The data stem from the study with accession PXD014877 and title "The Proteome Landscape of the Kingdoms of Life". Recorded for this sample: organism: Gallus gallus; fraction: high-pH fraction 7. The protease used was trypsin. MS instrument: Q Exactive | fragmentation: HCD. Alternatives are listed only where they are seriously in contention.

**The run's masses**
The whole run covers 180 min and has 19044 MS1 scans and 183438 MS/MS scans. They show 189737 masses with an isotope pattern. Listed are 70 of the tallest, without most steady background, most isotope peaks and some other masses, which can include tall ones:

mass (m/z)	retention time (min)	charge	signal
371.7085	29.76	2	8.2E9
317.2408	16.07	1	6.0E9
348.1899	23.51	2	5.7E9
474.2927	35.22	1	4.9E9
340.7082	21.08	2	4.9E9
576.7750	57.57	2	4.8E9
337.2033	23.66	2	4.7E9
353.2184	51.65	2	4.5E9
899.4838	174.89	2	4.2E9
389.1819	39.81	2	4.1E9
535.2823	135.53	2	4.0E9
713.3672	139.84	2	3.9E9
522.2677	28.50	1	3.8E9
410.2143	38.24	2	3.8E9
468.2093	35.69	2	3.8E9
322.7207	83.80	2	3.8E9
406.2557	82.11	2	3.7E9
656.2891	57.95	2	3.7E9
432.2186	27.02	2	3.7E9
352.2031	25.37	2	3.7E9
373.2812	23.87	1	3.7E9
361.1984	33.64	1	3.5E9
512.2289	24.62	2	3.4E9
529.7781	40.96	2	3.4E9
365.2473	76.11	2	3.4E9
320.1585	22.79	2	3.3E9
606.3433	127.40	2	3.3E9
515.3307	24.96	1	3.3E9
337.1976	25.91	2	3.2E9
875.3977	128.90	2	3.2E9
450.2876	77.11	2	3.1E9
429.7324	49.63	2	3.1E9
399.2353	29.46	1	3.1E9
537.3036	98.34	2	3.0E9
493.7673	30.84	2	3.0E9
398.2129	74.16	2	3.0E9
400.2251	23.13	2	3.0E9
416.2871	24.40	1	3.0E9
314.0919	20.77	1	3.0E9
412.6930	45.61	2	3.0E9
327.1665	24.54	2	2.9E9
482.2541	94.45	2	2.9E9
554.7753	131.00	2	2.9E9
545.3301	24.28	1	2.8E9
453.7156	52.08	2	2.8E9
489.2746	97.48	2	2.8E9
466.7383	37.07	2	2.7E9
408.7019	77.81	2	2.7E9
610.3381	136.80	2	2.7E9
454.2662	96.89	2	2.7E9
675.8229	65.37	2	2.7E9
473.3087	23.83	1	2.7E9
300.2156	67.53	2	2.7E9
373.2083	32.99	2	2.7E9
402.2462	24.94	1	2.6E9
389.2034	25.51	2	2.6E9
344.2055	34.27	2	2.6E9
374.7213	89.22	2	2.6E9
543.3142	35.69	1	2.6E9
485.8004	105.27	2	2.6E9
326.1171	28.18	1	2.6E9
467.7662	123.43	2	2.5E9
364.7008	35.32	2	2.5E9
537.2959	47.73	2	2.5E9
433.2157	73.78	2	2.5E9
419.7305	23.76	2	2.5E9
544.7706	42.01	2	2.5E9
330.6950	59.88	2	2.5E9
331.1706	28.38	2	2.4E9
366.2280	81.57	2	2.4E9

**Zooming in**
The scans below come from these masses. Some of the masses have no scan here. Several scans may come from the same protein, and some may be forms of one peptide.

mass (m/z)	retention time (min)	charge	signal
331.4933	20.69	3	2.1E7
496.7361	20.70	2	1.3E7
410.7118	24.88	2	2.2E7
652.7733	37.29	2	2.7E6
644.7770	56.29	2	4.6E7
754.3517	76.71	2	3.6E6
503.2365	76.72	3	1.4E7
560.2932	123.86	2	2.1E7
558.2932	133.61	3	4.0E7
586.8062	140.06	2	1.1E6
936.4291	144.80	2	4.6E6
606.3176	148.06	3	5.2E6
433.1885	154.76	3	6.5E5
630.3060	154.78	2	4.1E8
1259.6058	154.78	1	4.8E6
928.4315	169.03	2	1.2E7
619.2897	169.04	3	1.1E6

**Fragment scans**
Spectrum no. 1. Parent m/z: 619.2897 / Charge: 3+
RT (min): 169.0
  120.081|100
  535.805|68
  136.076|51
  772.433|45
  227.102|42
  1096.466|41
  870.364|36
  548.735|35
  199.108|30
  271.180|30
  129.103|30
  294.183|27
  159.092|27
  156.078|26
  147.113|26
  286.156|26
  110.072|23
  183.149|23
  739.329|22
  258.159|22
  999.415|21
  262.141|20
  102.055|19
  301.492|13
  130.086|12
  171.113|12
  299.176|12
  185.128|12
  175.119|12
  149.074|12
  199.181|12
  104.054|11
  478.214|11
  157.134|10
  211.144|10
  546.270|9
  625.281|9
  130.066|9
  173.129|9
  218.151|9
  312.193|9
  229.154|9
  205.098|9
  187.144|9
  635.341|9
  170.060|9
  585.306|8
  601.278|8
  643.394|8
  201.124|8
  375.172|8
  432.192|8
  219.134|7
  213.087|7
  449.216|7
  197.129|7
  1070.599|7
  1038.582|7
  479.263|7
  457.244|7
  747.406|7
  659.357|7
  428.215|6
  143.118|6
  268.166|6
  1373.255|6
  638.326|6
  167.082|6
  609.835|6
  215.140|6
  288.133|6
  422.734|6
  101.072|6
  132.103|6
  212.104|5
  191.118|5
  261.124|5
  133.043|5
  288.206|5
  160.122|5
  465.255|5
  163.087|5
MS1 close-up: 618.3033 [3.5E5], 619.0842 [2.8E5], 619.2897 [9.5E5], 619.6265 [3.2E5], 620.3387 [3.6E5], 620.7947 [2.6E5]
Possible peptides:
* WVYPLTPEMNFTDDK, probability 99%
Explained peaks:
* 147.11 = y1
* 262.14 = y2
* 478.21 = y4
* 625.28 = y5
* 739.33 = y6
* 870.36 = y7
* 999.42 = y8
* 1096.47 = y9
* 548.74 = y9^2
* 286.16 = b2
* 449.22 = b3
* 546.27 = b4
* 659.36 = b5
* 129.10 = y1-18
* 130.09 = y1-17
* 258.16 = a2
* 294.18 = internal PLT-18
* 312.19 = internal PLT
* 102.06 = Imm-E
* 104.05 = Imm-M
* 120.08 = Imm-F
* 136.08 = Imm-Y
* 159.09 = Imm-W

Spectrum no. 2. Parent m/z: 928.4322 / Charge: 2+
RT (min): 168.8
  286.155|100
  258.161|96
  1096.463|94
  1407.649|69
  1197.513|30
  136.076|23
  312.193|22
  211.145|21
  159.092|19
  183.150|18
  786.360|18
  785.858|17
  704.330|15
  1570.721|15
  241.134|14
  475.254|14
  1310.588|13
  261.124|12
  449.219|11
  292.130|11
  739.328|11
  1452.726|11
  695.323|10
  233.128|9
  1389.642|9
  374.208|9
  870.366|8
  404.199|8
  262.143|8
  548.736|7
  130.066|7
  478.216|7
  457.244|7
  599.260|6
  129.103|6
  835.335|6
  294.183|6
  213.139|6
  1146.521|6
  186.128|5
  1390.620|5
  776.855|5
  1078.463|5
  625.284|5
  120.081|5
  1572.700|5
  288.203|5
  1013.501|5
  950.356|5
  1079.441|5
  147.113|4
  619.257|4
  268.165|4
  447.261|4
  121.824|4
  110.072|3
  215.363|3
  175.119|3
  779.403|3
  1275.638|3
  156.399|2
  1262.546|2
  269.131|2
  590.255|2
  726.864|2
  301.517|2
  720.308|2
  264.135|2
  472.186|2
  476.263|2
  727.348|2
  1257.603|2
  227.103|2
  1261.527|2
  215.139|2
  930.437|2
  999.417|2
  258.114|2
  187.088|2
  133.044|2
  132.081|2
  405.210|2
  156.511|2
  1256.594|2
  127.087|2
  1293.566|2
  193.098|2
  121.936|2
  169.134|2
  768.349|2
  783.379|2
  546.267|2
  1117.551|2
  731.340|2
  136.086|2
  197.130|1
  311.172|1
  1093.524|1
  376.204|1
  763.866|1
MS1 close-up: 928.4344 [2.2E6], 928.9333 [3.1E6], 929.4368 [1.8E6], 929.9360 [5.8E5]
Same neutral mass as scan 1, at another charge and at about the same time. Shared peaks include scan 1's y2, y4, y5, y6, y7, y8, y9 and y9^2.
Possible peptides:
* WVYPLTPEMNFTDDK, probability 99%
Explained peaks:
* 147.11 = y1
* 262.14 = y2
* 478.22 = y4
* 625.28 = y5
* 739.33 = y6
* 870.37 = y7
* 999.42 = y8
* 1096.46 = y9
* 548.74 = y9^2
* 1197.51 = y10
* 599.26 = y10^2
* 1310.59 = y11
* 1407.65 = y12
* 704.33 = y12^2
* 1570.72 = y13
* 785.86 = y13^2
* 286.16 = b2
* 449.22 = b3
* 546.27 = b4
* 1117.55 = b9
* 129.10 = y1-18
* 1078.46 = y9-18
* 1079.44 = y9-17
* 590.26 = y10-18^2
* 1293.57 = y11-17
* 1389.64 = y12-18
* 1390.62 = y12-17
* 695.32 = y12-18^2
* 776.86 = y13-18^2
* 258.16 = a2
* 183.15 = internal PL-28
* 197.13 = internal LT-18
* 211.15 = internal PL
* 215.14 = internal LT
* 227.10 = internal PE
* 233.13 = internal YP-28
* 261.12 = internal YP
* 294.18 = internal PLT-18
* 312.19 = internal PLT
* 374.21 = internal YPL
* 472.19 = internal PEMN
* 475.25 = internal YPLT
* 619.26 = internal PEMNF
* 720.31 = internal PEMNFT
* 120.08 = Imm-F
* 136.08 = Imm-Y
* 159.09 = Imm-W
* 786.36 = y13^2 isotope

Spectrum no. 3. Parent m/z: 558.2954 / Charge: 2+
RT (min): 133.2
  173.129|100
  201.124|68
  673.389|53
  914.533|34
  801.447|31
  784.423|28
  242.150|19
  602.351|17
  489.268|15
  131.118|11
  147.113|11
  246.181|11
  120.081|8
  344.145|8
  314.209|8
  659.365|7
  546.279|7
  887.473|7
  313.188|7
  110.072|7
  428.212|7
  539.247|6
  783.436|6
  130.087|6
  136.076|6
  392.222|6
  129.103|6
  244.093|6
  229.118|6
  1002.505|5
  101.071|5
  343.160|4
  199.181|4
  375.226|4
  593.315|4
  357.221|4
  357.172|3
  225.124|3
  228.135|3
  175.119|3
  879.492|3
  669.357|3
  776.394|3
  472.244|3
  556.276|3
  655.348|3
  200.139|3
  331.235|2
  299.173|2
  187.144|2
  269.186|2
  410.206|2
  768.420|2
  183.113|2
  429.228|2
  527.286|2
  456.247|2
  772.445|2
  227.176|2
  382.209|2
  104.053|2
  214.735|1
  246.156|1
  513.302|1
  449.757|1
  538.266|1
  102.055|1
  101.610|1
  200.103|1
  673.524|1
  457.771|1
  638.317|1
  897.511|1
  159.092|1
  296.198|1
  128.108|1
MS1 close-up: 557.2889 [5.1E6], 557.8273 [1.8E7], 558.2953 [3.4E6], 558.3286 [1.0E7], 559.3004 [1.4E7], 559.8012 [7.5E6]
Possible peptides:
* LDDLINWAR, probability 99%
Explained peaks:
* 175.12 = y1
* 246.16 = y2
* 546.28 = y4
* 659.37 = y5
* 772.45 = y6
* 887.47 = y7
* 1002.51 = y8
* 229.12 = b2
* 344.15 = b3
* 201.12 = a2
* 159.09 = Imm-W

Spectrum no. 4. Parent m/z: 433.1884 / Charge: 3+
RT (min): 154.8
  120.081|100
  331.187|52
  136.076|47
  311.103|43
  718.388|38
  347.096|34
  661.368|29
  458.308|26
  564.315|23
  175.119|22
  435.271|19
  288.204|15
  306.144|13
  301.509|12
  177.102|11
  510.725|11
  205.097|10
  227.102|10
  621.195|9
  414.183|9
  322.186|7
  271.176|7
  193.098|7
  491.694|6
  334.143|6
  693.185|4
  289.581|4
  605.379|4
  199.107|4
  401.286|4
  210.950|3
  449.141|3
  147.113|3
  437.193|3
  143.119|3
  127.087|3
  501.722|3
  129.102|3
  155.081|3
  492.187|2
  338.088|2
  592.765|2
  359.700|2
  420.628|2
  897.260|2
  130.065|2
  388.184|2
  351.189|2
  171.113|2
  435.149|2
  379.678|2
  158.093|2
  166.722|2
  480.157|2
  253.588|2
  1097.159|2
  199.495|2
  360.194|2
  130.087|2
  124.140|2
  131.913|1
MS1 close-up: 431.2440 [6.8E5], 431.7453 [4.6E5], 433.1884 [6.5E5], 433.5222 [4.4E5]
Possible peptides:
* GGYFDDFGIIR and a calcium ion in place of two protons (+37.947 Da), position not fixed by the fragments, probability 90%
Explained peaks:
* 175.12 = y1
* 288.20 = y2
* 401.29 = y3
* 458.31 = y4
* 605.38 = y5
* 379.68 = y6^2
* 437.19 = y7^2
* 510.73 = y8^2
* 414.18 = y10^3
* 693.19 = b6
* 897.26 = b8
* 158.09 = y1-17
* 271.18 = y2-17
* 501.72 = y8-18^2
* 120.08 = Imm-F
* 136.08 = Imm-Y

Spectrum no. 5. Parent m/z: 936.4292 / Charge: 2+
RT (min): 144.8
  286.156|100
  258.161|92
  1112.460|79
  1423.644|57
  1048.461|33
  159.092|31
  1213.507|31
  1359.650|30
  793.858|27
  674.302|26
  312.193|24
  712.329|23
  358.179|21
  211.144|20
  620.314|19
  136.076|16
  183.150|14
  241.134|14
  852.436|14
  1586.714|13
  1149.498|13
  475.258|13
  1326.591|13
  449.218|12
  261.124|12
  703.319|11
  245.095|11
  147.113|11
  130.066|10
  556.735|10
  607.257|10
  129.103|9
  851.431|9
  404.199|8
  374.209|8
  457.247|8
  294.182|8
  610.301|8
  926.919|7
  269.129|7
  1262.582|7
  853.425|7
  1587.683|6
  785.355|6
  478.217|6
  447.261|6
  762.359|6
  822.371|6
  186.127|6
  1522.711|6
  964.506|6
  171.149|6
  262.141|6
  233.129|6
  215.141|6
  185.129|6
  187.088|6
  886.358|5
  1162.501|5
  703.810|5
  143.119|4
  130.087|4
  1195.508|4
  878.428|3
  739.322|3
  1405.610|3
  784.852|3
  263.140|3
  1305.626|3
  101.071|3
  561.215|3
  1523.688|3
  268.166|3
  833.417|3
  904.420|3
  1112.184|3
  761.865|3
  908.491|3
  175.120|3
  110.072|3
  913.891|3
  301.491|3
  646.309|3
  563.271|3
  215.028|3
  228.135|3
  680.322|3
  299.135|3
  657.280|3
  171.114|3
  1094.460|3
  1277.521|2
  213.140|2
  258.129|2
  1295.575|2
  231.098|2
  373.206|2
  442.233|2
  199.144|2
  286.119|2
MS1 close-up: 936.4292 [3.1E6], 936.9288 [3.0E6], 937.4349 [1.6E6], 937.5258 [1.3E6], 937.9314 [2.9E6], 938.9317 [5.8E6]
Against scan 2, the neutral mass is about 15.99 Da heavier. Recurring here: scan 2's b2, b3, y1, y2, y4 and y6. Moved by the same mass, divided by the ion's charge: scan 2's y7 to 886.36, y9 to 1112.46, y9^2 to 556.74, y10 to 1213.51, y10^2 to 607.26.
Possible peptides:
* WVYPLTPEM(ox)NFTDDK, probability 99%
Explained peaks:
* 147.11 = y1
* 262.14 = y2
* 478.22 = y4
* 739.32 = y6
* 886.36 = y7
* 1112.46 = y9
* 556.74 = y9^2
* 1213.51 = y10
* 607.26 = y10^2
* 1326.59 = y11
* 1423.64 = y12
* 712.33 = y12^2
* 1586.71 = y13
* 793.86 = y13^2
* 286.16 = b2
* 449.22 = b3
* 129.10 = y1-18
* 130.09 = y1-17
* 1048.46 = y9-64
* 1094.46 = y9-18
* 1195.51 = y10-18
* 1359.65 = y12-64
* 680.32 = y12-64^2
* 703.32 = y12-18^2
* 703.81 = y12-17^2
* 1522.71 = y13-64
* 784.85 = y13-18^2
* 785.36 = y13-17^2
* 258.16 = a2
* 183.15 = internal PL-28
* 211.14 = internal PL
* 215.14 = internal LT
* 233.13 = internal YP-28
* 261.12 = internal YP
* 263.14 = internal VY
* 294.18 = internal PLT-18
* 312.19 = internal PLT
* 374.21 = internal YPL
* 475.26 = internal YPLT
* 136.08 = Imm-Y
* 159.09 = Imm-W

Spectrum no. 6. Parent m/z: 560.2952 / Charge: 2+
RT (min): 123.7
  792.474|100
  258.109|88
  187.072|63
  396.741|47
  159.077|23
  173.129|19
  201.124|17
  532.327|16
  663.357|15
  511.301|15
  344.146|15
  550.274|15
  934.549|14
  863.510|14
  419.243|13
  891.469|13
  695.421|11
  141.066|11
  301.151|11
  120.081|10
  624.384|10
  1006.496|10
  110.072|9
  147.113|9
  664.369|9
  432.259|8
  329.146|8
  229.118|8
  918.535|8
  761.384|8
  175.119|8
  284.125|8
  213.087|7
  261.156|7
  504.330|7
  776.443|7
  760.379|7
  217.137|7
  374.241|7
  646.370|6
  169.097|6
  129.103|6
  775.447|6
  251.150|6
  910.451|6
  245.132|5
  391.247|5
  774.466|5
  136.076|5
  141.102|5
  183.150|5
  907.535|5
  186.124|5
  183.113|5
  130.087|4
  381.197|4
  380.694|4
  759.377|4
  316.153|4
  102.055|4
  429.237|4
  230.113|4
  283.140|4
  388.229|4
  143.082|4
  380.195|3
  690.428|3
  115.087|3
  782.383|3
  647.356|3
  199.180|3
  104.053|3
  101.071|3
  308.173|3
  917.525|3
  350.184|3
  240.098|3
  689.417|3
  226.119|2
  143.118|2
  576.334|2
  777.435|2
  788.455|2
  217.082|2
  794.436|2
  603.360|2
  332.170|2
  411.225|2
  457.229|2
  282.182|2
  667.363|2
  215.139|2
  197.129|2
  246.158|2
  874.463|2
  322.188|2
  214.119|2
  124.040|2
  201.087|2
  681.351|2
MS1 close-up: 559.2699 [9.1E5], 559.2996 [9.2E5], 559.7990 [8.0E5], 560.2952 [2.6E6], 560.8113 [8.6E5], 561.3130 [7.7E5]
Possible peptides:
* LDDLINW(kyn)AR, probability 40%
Explained peaks:
* 175.12 = y1
* 246.16 = y2
* 550.27 = y4
* 663.36 = y5
* 776.44 = y6
* 891.47 = y7
* 1006.50 = y8
* 229.12 = b2
* 344.15 = b3
* 457.23 = b4
* 201.12 = a2
* 316.15 = a3
* 429.24 = a4

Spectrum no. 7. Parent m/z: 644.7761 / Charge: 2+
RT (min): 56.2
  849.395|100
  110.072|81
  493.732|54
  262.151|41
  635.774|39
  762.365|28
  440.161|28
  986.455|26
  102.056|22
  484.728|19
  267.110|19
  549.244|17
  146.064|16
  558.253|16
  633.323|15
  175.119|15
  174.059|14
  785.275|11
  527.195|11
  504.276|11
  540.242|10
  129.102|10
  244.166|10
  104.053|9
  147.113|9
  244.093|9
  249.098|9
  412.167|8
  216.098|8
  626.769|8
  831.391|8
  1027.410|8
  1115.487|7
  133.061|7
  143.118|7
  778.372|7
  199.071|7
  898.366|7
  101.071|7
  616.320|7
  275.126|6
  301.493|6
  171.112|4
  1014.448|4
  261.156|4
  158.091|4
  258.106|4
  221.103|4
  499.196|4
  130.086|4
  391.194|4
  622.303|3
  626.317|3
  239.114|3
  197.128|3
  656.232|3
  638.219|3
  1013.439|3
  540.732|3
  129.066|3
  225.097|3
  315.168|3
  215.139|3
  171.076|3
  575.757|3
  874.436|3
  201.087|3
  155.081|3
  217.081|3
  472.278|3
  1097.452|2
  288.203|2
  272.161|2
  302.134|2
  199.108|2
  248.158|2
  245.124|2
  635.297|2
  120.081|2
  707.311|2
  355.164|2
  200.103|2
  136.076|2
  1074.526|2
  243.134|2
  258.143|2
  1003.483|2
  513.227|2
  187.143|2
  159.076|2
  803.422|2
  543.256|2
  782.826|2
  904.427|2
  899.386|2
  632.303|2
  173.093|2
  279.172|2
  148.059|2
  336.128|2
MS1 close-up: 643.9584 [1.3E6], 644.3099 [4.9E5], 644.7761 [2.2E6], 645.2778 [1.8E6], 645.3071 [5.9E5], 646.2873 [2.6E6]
Possible peptides:
* (ac)-MEHSEELESR, probability 99%
Explained peaks:
* 175.12 = y1
* 262.15 = y2
* 391.19 = y3
* 504.28 = y4
* 633.32 = y5
* 762.37 = y6
* 849.40 = y7
* 986.46 = y8
* 493.73 = y8^2
* 1115.49 = y9
* 558.25 = y9^2
* 174.06 = b1
* 440.16 = b3
* 527.20 = b4
* 656.23 = b5
* 785.28 = b6
* 898.37 = b7
* 1027.41 = b8
* 158.09 = y1-17
* 245.12 = y2-17
* 831.39 = y7-18
* 484.73 = y8-18^2
* 549.24 = y9-18^2
* 638.22 = b5-18
* 146.06 = a1
* 412.17 = a3
* 499.20 = a4
* 635.77 = precursor-18^2
* 199.07 = internal SE-18
* 215.14 = internal EL-28
* 217.08 = internal SE
* 225.10 = internal HS
* 239.11 = internal EH-28
* 243.13 = internal EL
* 249.10 = internal EH-18
* 267.11 = internal EH
* 102.06 = Imm-E
* 104.05 = Imm-M
* 110.07 = Imm-H

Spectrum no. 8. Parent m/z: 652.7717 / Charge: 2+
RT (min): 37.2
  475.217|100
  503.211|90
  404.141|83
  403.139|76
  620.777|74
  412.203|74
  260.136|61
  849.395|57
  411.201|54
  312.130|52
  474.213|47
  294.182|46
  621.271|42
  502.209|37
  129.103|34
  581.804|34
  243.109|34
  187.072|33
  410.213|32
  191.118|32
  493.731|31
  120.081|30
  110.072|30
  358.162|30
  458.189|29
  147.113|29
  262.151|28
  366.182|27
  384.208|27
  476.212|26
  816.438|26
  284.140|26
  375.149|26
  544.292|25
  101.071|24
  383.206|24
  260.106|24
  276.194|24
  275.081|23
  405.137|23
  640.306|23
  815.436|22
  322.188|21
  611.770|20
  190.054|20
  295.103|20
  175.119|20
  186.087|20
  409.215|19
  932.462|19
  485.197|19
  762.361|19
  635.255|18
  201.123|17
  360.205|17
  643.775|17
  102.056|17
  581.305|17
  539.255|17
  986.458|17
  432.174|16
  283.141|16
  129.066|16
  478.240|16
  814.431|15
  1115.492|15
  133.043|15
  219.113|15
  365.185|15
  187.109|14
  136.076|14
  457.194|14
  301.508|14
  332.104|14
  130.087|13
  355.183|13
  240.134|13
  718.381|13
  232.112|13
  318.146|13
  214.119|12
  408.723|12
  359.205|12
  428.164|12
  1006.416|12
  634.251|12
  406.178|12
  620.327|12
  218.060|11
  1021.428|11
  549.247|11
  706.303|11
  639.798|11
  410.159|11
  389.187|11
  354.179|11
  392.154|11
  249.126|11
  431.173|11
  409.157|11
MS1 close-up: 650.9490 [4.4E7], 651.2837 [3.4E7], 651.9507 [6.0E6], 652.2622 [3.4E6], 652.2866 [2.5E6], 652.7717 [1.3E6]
Relative to scan 7, this peptide measures about 15.99 Da heavier. The peaks in common include that scan's y1, y2, y6, y7, y8, y8^2 and y9. Moved by the same mass: that scan's b1 to 190.05.
Possible peptides:
* (ac)-M(ox)EHSEELESR, probability 90%
Explained peaks:
* 175.12 = y1
* 262.15 = y2
* 762.36 = y6
* 849.40 = y7
* 986.46 = y8
* 493.73 = y8^2
* 1115.49 = y9
* 190.05 = b1
* 549.25 = y9-18^2
* 392.15 = b3-64
* 428.16 = a3
* 620.78 = precursor-64^2
* 643.78 = precursor-18^2
* 102.06 = Imm-E
* 110.07 = Imm-H

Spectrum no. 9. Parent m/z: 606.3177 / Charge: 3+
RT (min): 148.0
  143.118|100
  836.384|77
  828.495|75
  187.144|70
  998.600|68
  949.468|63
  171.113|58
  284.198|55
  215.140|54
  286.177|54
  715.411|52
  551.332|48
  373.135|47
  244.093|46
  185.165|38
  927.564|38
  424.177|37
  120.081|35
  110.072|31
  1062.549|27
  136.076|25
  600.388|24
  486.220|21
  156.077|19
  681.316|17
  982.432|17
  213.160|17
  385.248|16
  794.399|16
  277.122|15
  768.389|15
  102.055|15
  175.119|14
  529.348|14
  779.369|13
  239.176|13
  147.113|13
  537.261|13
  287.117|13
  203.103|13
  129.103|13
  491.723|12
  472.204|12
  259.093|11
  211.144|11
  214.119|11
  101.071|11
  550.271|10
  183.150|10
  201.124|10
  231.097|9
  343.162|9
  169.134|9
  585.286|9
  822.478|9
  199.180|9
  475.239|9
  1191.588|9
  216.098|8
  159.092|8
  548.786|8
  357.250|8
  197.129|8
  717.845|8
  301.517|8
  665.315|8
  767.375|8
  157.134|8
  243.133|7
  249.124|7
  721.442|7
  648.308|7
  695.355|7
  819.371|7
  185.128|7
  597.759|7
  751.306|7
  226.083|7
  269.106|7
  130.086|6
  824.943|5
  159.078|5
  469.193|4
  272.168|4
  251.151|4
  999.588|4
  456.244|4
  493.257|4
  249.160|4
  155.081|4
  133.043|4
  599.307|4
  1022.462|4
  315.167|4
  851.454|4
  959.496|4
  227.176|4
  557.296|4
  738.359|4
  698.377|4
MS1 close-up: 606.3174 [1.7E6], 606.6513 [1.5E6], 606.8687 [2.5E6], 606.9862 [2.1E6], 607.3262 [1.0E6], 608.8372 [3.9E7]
Possible peptides:
* GLLVNEEILGNQIHMH, probability 99%
Explained peaks:
* 156.08 = y1
* 287.12 = y2
* 424.18 = y3
* 537.26 = y4
* 665.32 = y5
* 779.37 = y6
* 836.38 = y7
* 949.47 = y8
* 475.24 = y8^2
* 1062.55 = y9
* 1191.59 = y10
* 717.85 = y12^2
* 767.38 = y13^2
* 171.11 = b2
* 284.20 = b3
* 269.11 = y2-18
* 851.45 = b8-17
* 143.12 = a2
* 343.16 = internal VNE
* 373.14 = internal NEE
* 456.24 = internal LVNE
* 472.20 = internal VNEE
* 486.22 = internal NEEI
* 101.07 = Imm-Q
* 102.06 = Imm-E
* 110.07 = Imm-H

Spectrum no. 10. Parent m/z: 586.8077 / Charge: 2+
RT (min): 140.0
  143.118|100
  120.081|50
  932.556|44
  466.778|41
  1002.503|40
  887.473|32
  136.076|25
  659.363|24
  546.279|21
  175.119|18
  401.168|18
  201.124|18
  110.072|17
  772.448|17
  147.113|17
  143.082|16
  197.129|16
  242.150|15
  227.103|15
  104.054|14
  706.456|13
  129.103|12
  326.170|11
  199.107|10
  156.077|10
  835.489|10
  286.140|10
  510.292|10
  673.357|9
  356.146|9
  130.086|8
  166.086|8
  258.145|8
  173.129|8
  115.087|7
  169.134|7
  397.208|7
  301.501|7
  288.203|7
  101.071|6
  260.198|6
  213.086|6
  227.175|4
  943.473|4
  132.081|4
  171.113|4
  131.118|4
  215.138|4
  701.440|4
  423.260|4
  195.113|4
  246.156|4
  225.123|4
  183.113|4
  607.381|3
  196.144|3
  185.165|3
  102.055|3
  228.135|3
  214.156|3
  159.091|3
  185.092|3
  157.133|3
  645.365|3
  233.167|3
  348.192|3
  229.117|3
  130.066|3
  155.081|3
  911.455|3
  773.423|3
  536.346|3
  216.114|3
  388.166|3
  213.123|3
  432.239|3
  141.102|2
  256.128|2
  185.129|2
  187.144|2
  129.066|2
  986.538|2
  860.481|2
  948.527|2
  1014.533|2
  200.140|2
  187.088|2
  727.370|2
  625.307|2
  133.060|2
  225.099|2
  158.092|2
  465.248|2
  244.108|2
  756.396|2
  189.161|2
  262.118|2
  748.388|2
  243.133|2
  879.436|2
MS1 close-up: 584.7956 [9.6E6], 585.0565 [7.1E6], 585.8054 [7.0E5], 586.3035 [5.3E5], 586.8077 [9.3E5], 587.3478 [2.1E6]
Against scan 3, the neutral mass is about 57.02 Da heavier. The peaks in common include that scan's y1, y2, y4, y5, y6, y7 and y8. Moved by the same mass: that scan's b2 to 286.14, b3 to 401.17.
Possible peptides:
* (cam)-LDDLINWAR, probability 85%
Explained peaks:
* 175.12 = y1
* 246.16 = y2
* 432.24 = y3
* 546.28 = y4
* 659.36 = y5
* 772.45 = y6
* 887.47 = y7
* 1002.50 = y8
* 171.11 = b1
* 286.14 = b2
* 401.17 = b3
* 158.09 = y1-17
* 143.12 = a1
* 258.15 = a2
* 159.09 = Imm-W

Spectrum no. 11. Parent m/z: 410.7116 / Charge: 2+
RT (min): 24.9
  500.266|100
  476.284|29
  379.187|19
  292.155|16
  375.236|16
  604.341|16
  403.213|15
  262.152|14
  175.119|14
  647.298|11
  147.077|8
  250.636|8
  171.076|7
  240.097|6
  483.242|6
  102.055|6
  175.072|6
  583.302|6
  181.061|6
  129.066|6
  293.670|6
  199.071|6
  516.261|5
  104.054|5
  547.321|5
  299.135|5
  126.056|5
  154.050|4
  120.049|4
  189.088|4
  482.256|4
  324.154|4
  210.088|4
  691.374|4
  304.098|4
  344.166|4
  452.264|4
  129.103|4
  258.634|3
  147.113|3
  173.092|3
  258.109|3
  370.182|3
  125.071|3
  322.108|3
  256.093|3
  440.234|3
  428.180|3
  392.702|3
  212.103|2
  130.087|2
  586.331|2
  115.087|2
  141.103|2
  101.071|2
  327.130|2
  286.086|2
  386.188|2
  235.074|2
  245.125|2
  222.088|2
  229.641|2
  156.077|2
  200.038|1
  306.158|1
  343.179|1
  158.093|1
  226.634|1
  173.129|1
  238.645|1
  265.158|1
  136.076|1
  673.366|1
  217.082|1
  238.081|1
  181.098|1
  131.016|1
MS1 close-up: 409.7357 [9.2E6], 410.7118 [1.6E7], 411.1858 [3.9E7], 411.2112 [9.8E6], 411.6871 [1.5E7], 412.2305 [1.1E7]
Possible peptides:
* ESGATLSR, probability 50%
* ESQTLSR, probability 50%
The evidence is split between these peptides.
Explained peaks under the best match:
* 175.12 = y1
* 262.15 = y2
* 375.24 = y3
* 476.28 = y4
* 238.65 = y4^2
* 547.32 = y5
* 604.34 = y6
* 691.37 = y7
* 217.08 = b2
* 158.09 = y1-17
* 245.13 = y2-17
* 229.64 = y4-18^2
* 265.16 = y5-18^2
* 586.33 = y6-18
* 293.67 = y6-18^2
* 673.37 = y7-18
* 199.07 = b2-18
* 256.09 = b3-18
* 327.13 = b4-18
* 428.18 = b5-18
* 102.06 = a1
* 189.09 = a2

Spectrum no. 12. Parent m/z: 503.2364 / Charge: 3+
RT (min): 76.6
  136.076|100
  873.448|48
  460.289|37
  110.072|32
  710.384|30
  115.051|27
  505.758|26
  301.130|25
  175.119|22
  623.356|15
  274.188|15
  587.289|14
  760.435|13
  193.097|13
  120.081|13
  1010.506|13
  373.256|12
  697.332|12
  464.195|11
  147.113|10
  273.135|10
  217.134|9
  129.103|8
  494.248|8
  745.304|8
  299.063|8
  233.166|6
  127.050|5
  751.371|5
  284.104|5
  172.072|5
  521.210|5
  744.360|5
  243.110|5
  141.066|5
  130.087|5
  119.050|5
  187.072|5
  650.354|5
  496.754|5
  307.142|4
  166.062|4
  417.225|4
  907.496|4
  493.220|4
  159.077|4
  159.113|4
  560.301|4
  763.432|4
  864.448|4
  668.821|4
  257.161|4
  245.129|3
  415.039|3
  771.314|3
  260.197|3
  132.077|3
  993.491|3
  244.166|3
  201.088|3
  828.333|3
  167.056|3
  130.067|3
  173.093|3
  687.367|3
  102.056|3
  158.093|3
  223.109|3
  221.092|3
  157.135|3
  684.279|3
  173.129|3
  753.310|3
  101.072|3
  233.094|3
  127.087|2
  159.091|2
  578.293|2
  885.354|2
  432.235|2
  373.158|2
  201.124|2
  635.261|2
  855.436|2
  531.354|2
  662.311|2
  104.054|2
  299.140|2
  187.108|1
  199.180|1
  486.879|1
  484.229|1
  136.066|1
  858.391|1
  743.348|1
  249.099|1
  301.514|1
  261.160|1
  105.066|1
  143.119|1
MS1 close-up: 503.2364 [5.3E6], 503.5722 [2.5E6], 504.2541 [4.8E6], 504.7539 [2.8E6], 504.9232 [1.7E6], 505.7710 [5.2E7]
Possible peptides:
* GGGYYHYSYSVVR, probability 99%
Explained peaks:
* 175.12 = y1
* 274.19 = y2
* 373.26 = y3
* 460.29 = y4
* 623.36 = y5
* 710.38 = y6
* 873.45 = y7
* 1010.51 = y8
* 505.76 = y8^2
* 587.29 = y9^2
* 668.82 = y10^2
* 697.33 = y11^2
* 484.23 = y12^3
* 115.05 = b2
* 172.07 = b3
* 635.26 = b6
* 885.35 = b8
* 158.09 = y1-17
* 257.16 = y2-17
* 855.44 = y7-18
* 496.75 = y8-18^2
* 159.11 = internal SV-28
* 187.11 = internal SV
* 193.10 = internal GY-28
* 221.09 = internal GY
* 273.14 = internal YH-28
* 301.13 = internal YH
* 464.20 = internal YYH
* 110.07 = Imm-H
* 136.08 = Imm-Y

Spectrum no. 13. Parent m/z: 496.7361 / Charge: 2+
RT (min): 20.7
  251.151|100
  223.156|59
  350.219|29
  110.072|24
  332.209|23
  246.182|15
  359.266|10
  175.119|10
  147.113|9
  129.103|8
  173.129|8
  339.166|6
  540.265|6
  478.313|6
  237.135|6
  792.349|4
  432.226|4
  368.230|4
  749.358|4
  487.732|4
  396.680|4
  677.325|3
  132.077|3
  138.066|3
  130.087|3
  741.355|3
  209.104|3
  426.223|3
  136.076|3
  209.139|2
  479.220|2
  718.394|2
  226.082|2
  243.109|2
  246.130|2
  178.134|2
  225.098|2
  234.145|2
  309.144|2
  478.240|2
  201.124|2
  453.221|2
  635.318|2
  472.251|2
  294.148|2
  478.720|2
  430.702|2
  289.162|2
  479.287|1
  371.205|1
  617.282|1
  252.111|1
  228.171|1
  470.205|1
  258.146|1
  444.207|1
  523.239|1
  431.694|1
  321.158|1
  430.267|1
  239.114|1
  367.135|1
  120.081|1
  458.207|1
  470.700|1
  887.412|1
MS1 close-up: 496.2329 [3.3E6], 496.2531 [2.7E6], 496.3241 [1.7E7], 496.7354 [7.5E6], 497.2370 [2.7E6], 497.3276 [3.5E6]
Possible peptides:
* NQNYTHSK at M+1, probability 90%
Explained peaks:
* 147.11 = y1
* 234.15 = y2
* 371.21 = y3
* 472.25 = y4
* 635.32 = y5
* 749.36 = y6
* 243.11 = b2
* 129.10 = y1-18
* 130.09 = y1-17
* 430.70 = y7-17^2
* 225.10 = b2-18
* 226.08 = b2-17
* 110.07 = Imm-H
* 136.08 = Imm-Y
Likely also present: SLDHNHNR, 2+, precursor 496.74. Ions: y1 175.12, b2 201.12, y2 289.16, y3 426.22, y4 540.27, y5 677.33, y6 792.35

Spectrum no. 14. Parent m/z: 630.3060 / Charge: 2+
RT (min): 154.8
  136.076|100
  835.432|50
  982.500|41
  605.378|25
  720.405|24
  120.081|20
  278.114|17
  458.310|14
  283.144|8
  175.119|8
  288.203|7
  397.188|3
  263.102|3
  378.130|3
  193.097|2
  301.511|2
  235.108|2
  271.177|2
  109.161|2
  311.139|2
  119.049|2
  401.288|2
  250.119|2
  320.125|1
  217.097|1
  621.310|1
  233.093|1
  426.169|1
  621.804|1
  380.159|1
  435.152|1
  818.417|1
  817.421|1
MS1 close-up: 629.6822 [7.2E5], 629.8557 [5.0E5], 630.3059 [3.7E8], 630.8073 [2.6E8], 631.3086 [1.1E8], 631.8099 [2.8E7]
Relative to scan 4, this peptide measures about 37.95 Da lighter. The peaks in common include scan 4's y1, y2, y3, y4 and y5.
Possible peptides:
* GGYFDDFGIIR, probability 99%
Explained peaks:
* 175.12 = y1
* 288.20 = y2
* 401.29 = y3
* 458.31 = y4
* 605.38 = y5
* 720.41 = y6
* 835.43 = y7
* 982.50 = y8
* 278.11 = b3
* 271.18 = y2-17
* 817.42 = y7-18
* 250.12 = a3
* 235.11 = internal FD-28
* 263.10 = internal FD
* 283.14 = internal YF-28
* 311.14 = internal YF
* 320.13 = internal DFG
* 378.13 = internal FDD
* 426.17 = internal YFD
* 435.15 = internal DDFG
* 120.08 = Imm-F
* 136.08 = Imm-Y

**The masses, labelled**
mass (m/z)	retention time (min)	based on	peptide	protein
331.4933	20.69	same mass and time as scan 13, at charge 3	NQNYTHSK at M+1	EIF2B5
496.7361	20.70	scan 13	NQNYTHSK at M+1	EIF2B5
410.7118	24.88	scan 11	ESGATLSR (only a guess)	NHEJ1, if the peptide is right
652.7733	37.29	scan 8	(ac)-M(ox)EHSEELESR	NHEJ1
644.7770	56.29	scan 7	(ac)-MEHSEELESR	NHEJ1
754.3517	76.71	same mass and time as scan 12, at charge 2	GGGYYHYSYSVVR	Ndufs7 (or a close relative)
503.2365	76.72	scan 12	GGGYYHYSYSVVR	Ndufs7 (or a close relative)
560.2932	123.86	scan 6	LDDLINW(kyn)AR (only a guess)	Ndufs7, if the peptide is right
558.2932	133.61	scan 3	LDDLINWAR	Ndufs7
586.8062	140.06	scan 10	(cam)-LDDLINWAR	Ndufs7
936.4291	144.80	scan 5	WVYPLTPEM(ox)NFTDDK	EIF2B5
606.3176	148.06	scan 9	GLLVNEEILGNQIHMH	EIF2B5
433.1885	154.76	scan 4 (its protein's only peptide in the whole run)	GGYFDDFGIIR + a calcium ion in place of two protons (+37.947 Da) (site open)	g6pd (rests on one peptide)
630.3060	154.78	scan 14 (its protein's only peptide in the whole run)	GGYFDDFGIIR	g6pd (rests on one peptide)
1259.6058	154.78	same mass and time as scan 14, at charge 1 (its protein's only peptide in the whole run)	GGYFDDFGIIR	g6pd (rests on one peptide)
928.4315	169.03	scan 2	WVYPLTPEMNFTDDK	EIF2B5
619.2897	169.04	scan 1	WVYPLTPEMNFTDDK	EIF2B5

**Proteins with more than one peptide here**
- Scans 1, 2, 5, 9 and 13: 3 peptides of Translation initiation factor eIF2B subunit epsilon (EIF2B5, A0A8V0ZAC8). These scans cover residues 264-279 and 306-328 of its 710 residues.
- Scans 3, 10 and 12: 2 peptides of NADH dehydrogenase [ubiquinone] iron-sulfur protein 7, mitochondrial (Ndufs7, Q9DC70, Mus musculus). These scans cover residues 78-86 and 167-179 of its 224 residues. 1 of the peptides could also come from a close relative. Scan 6 may belong here too.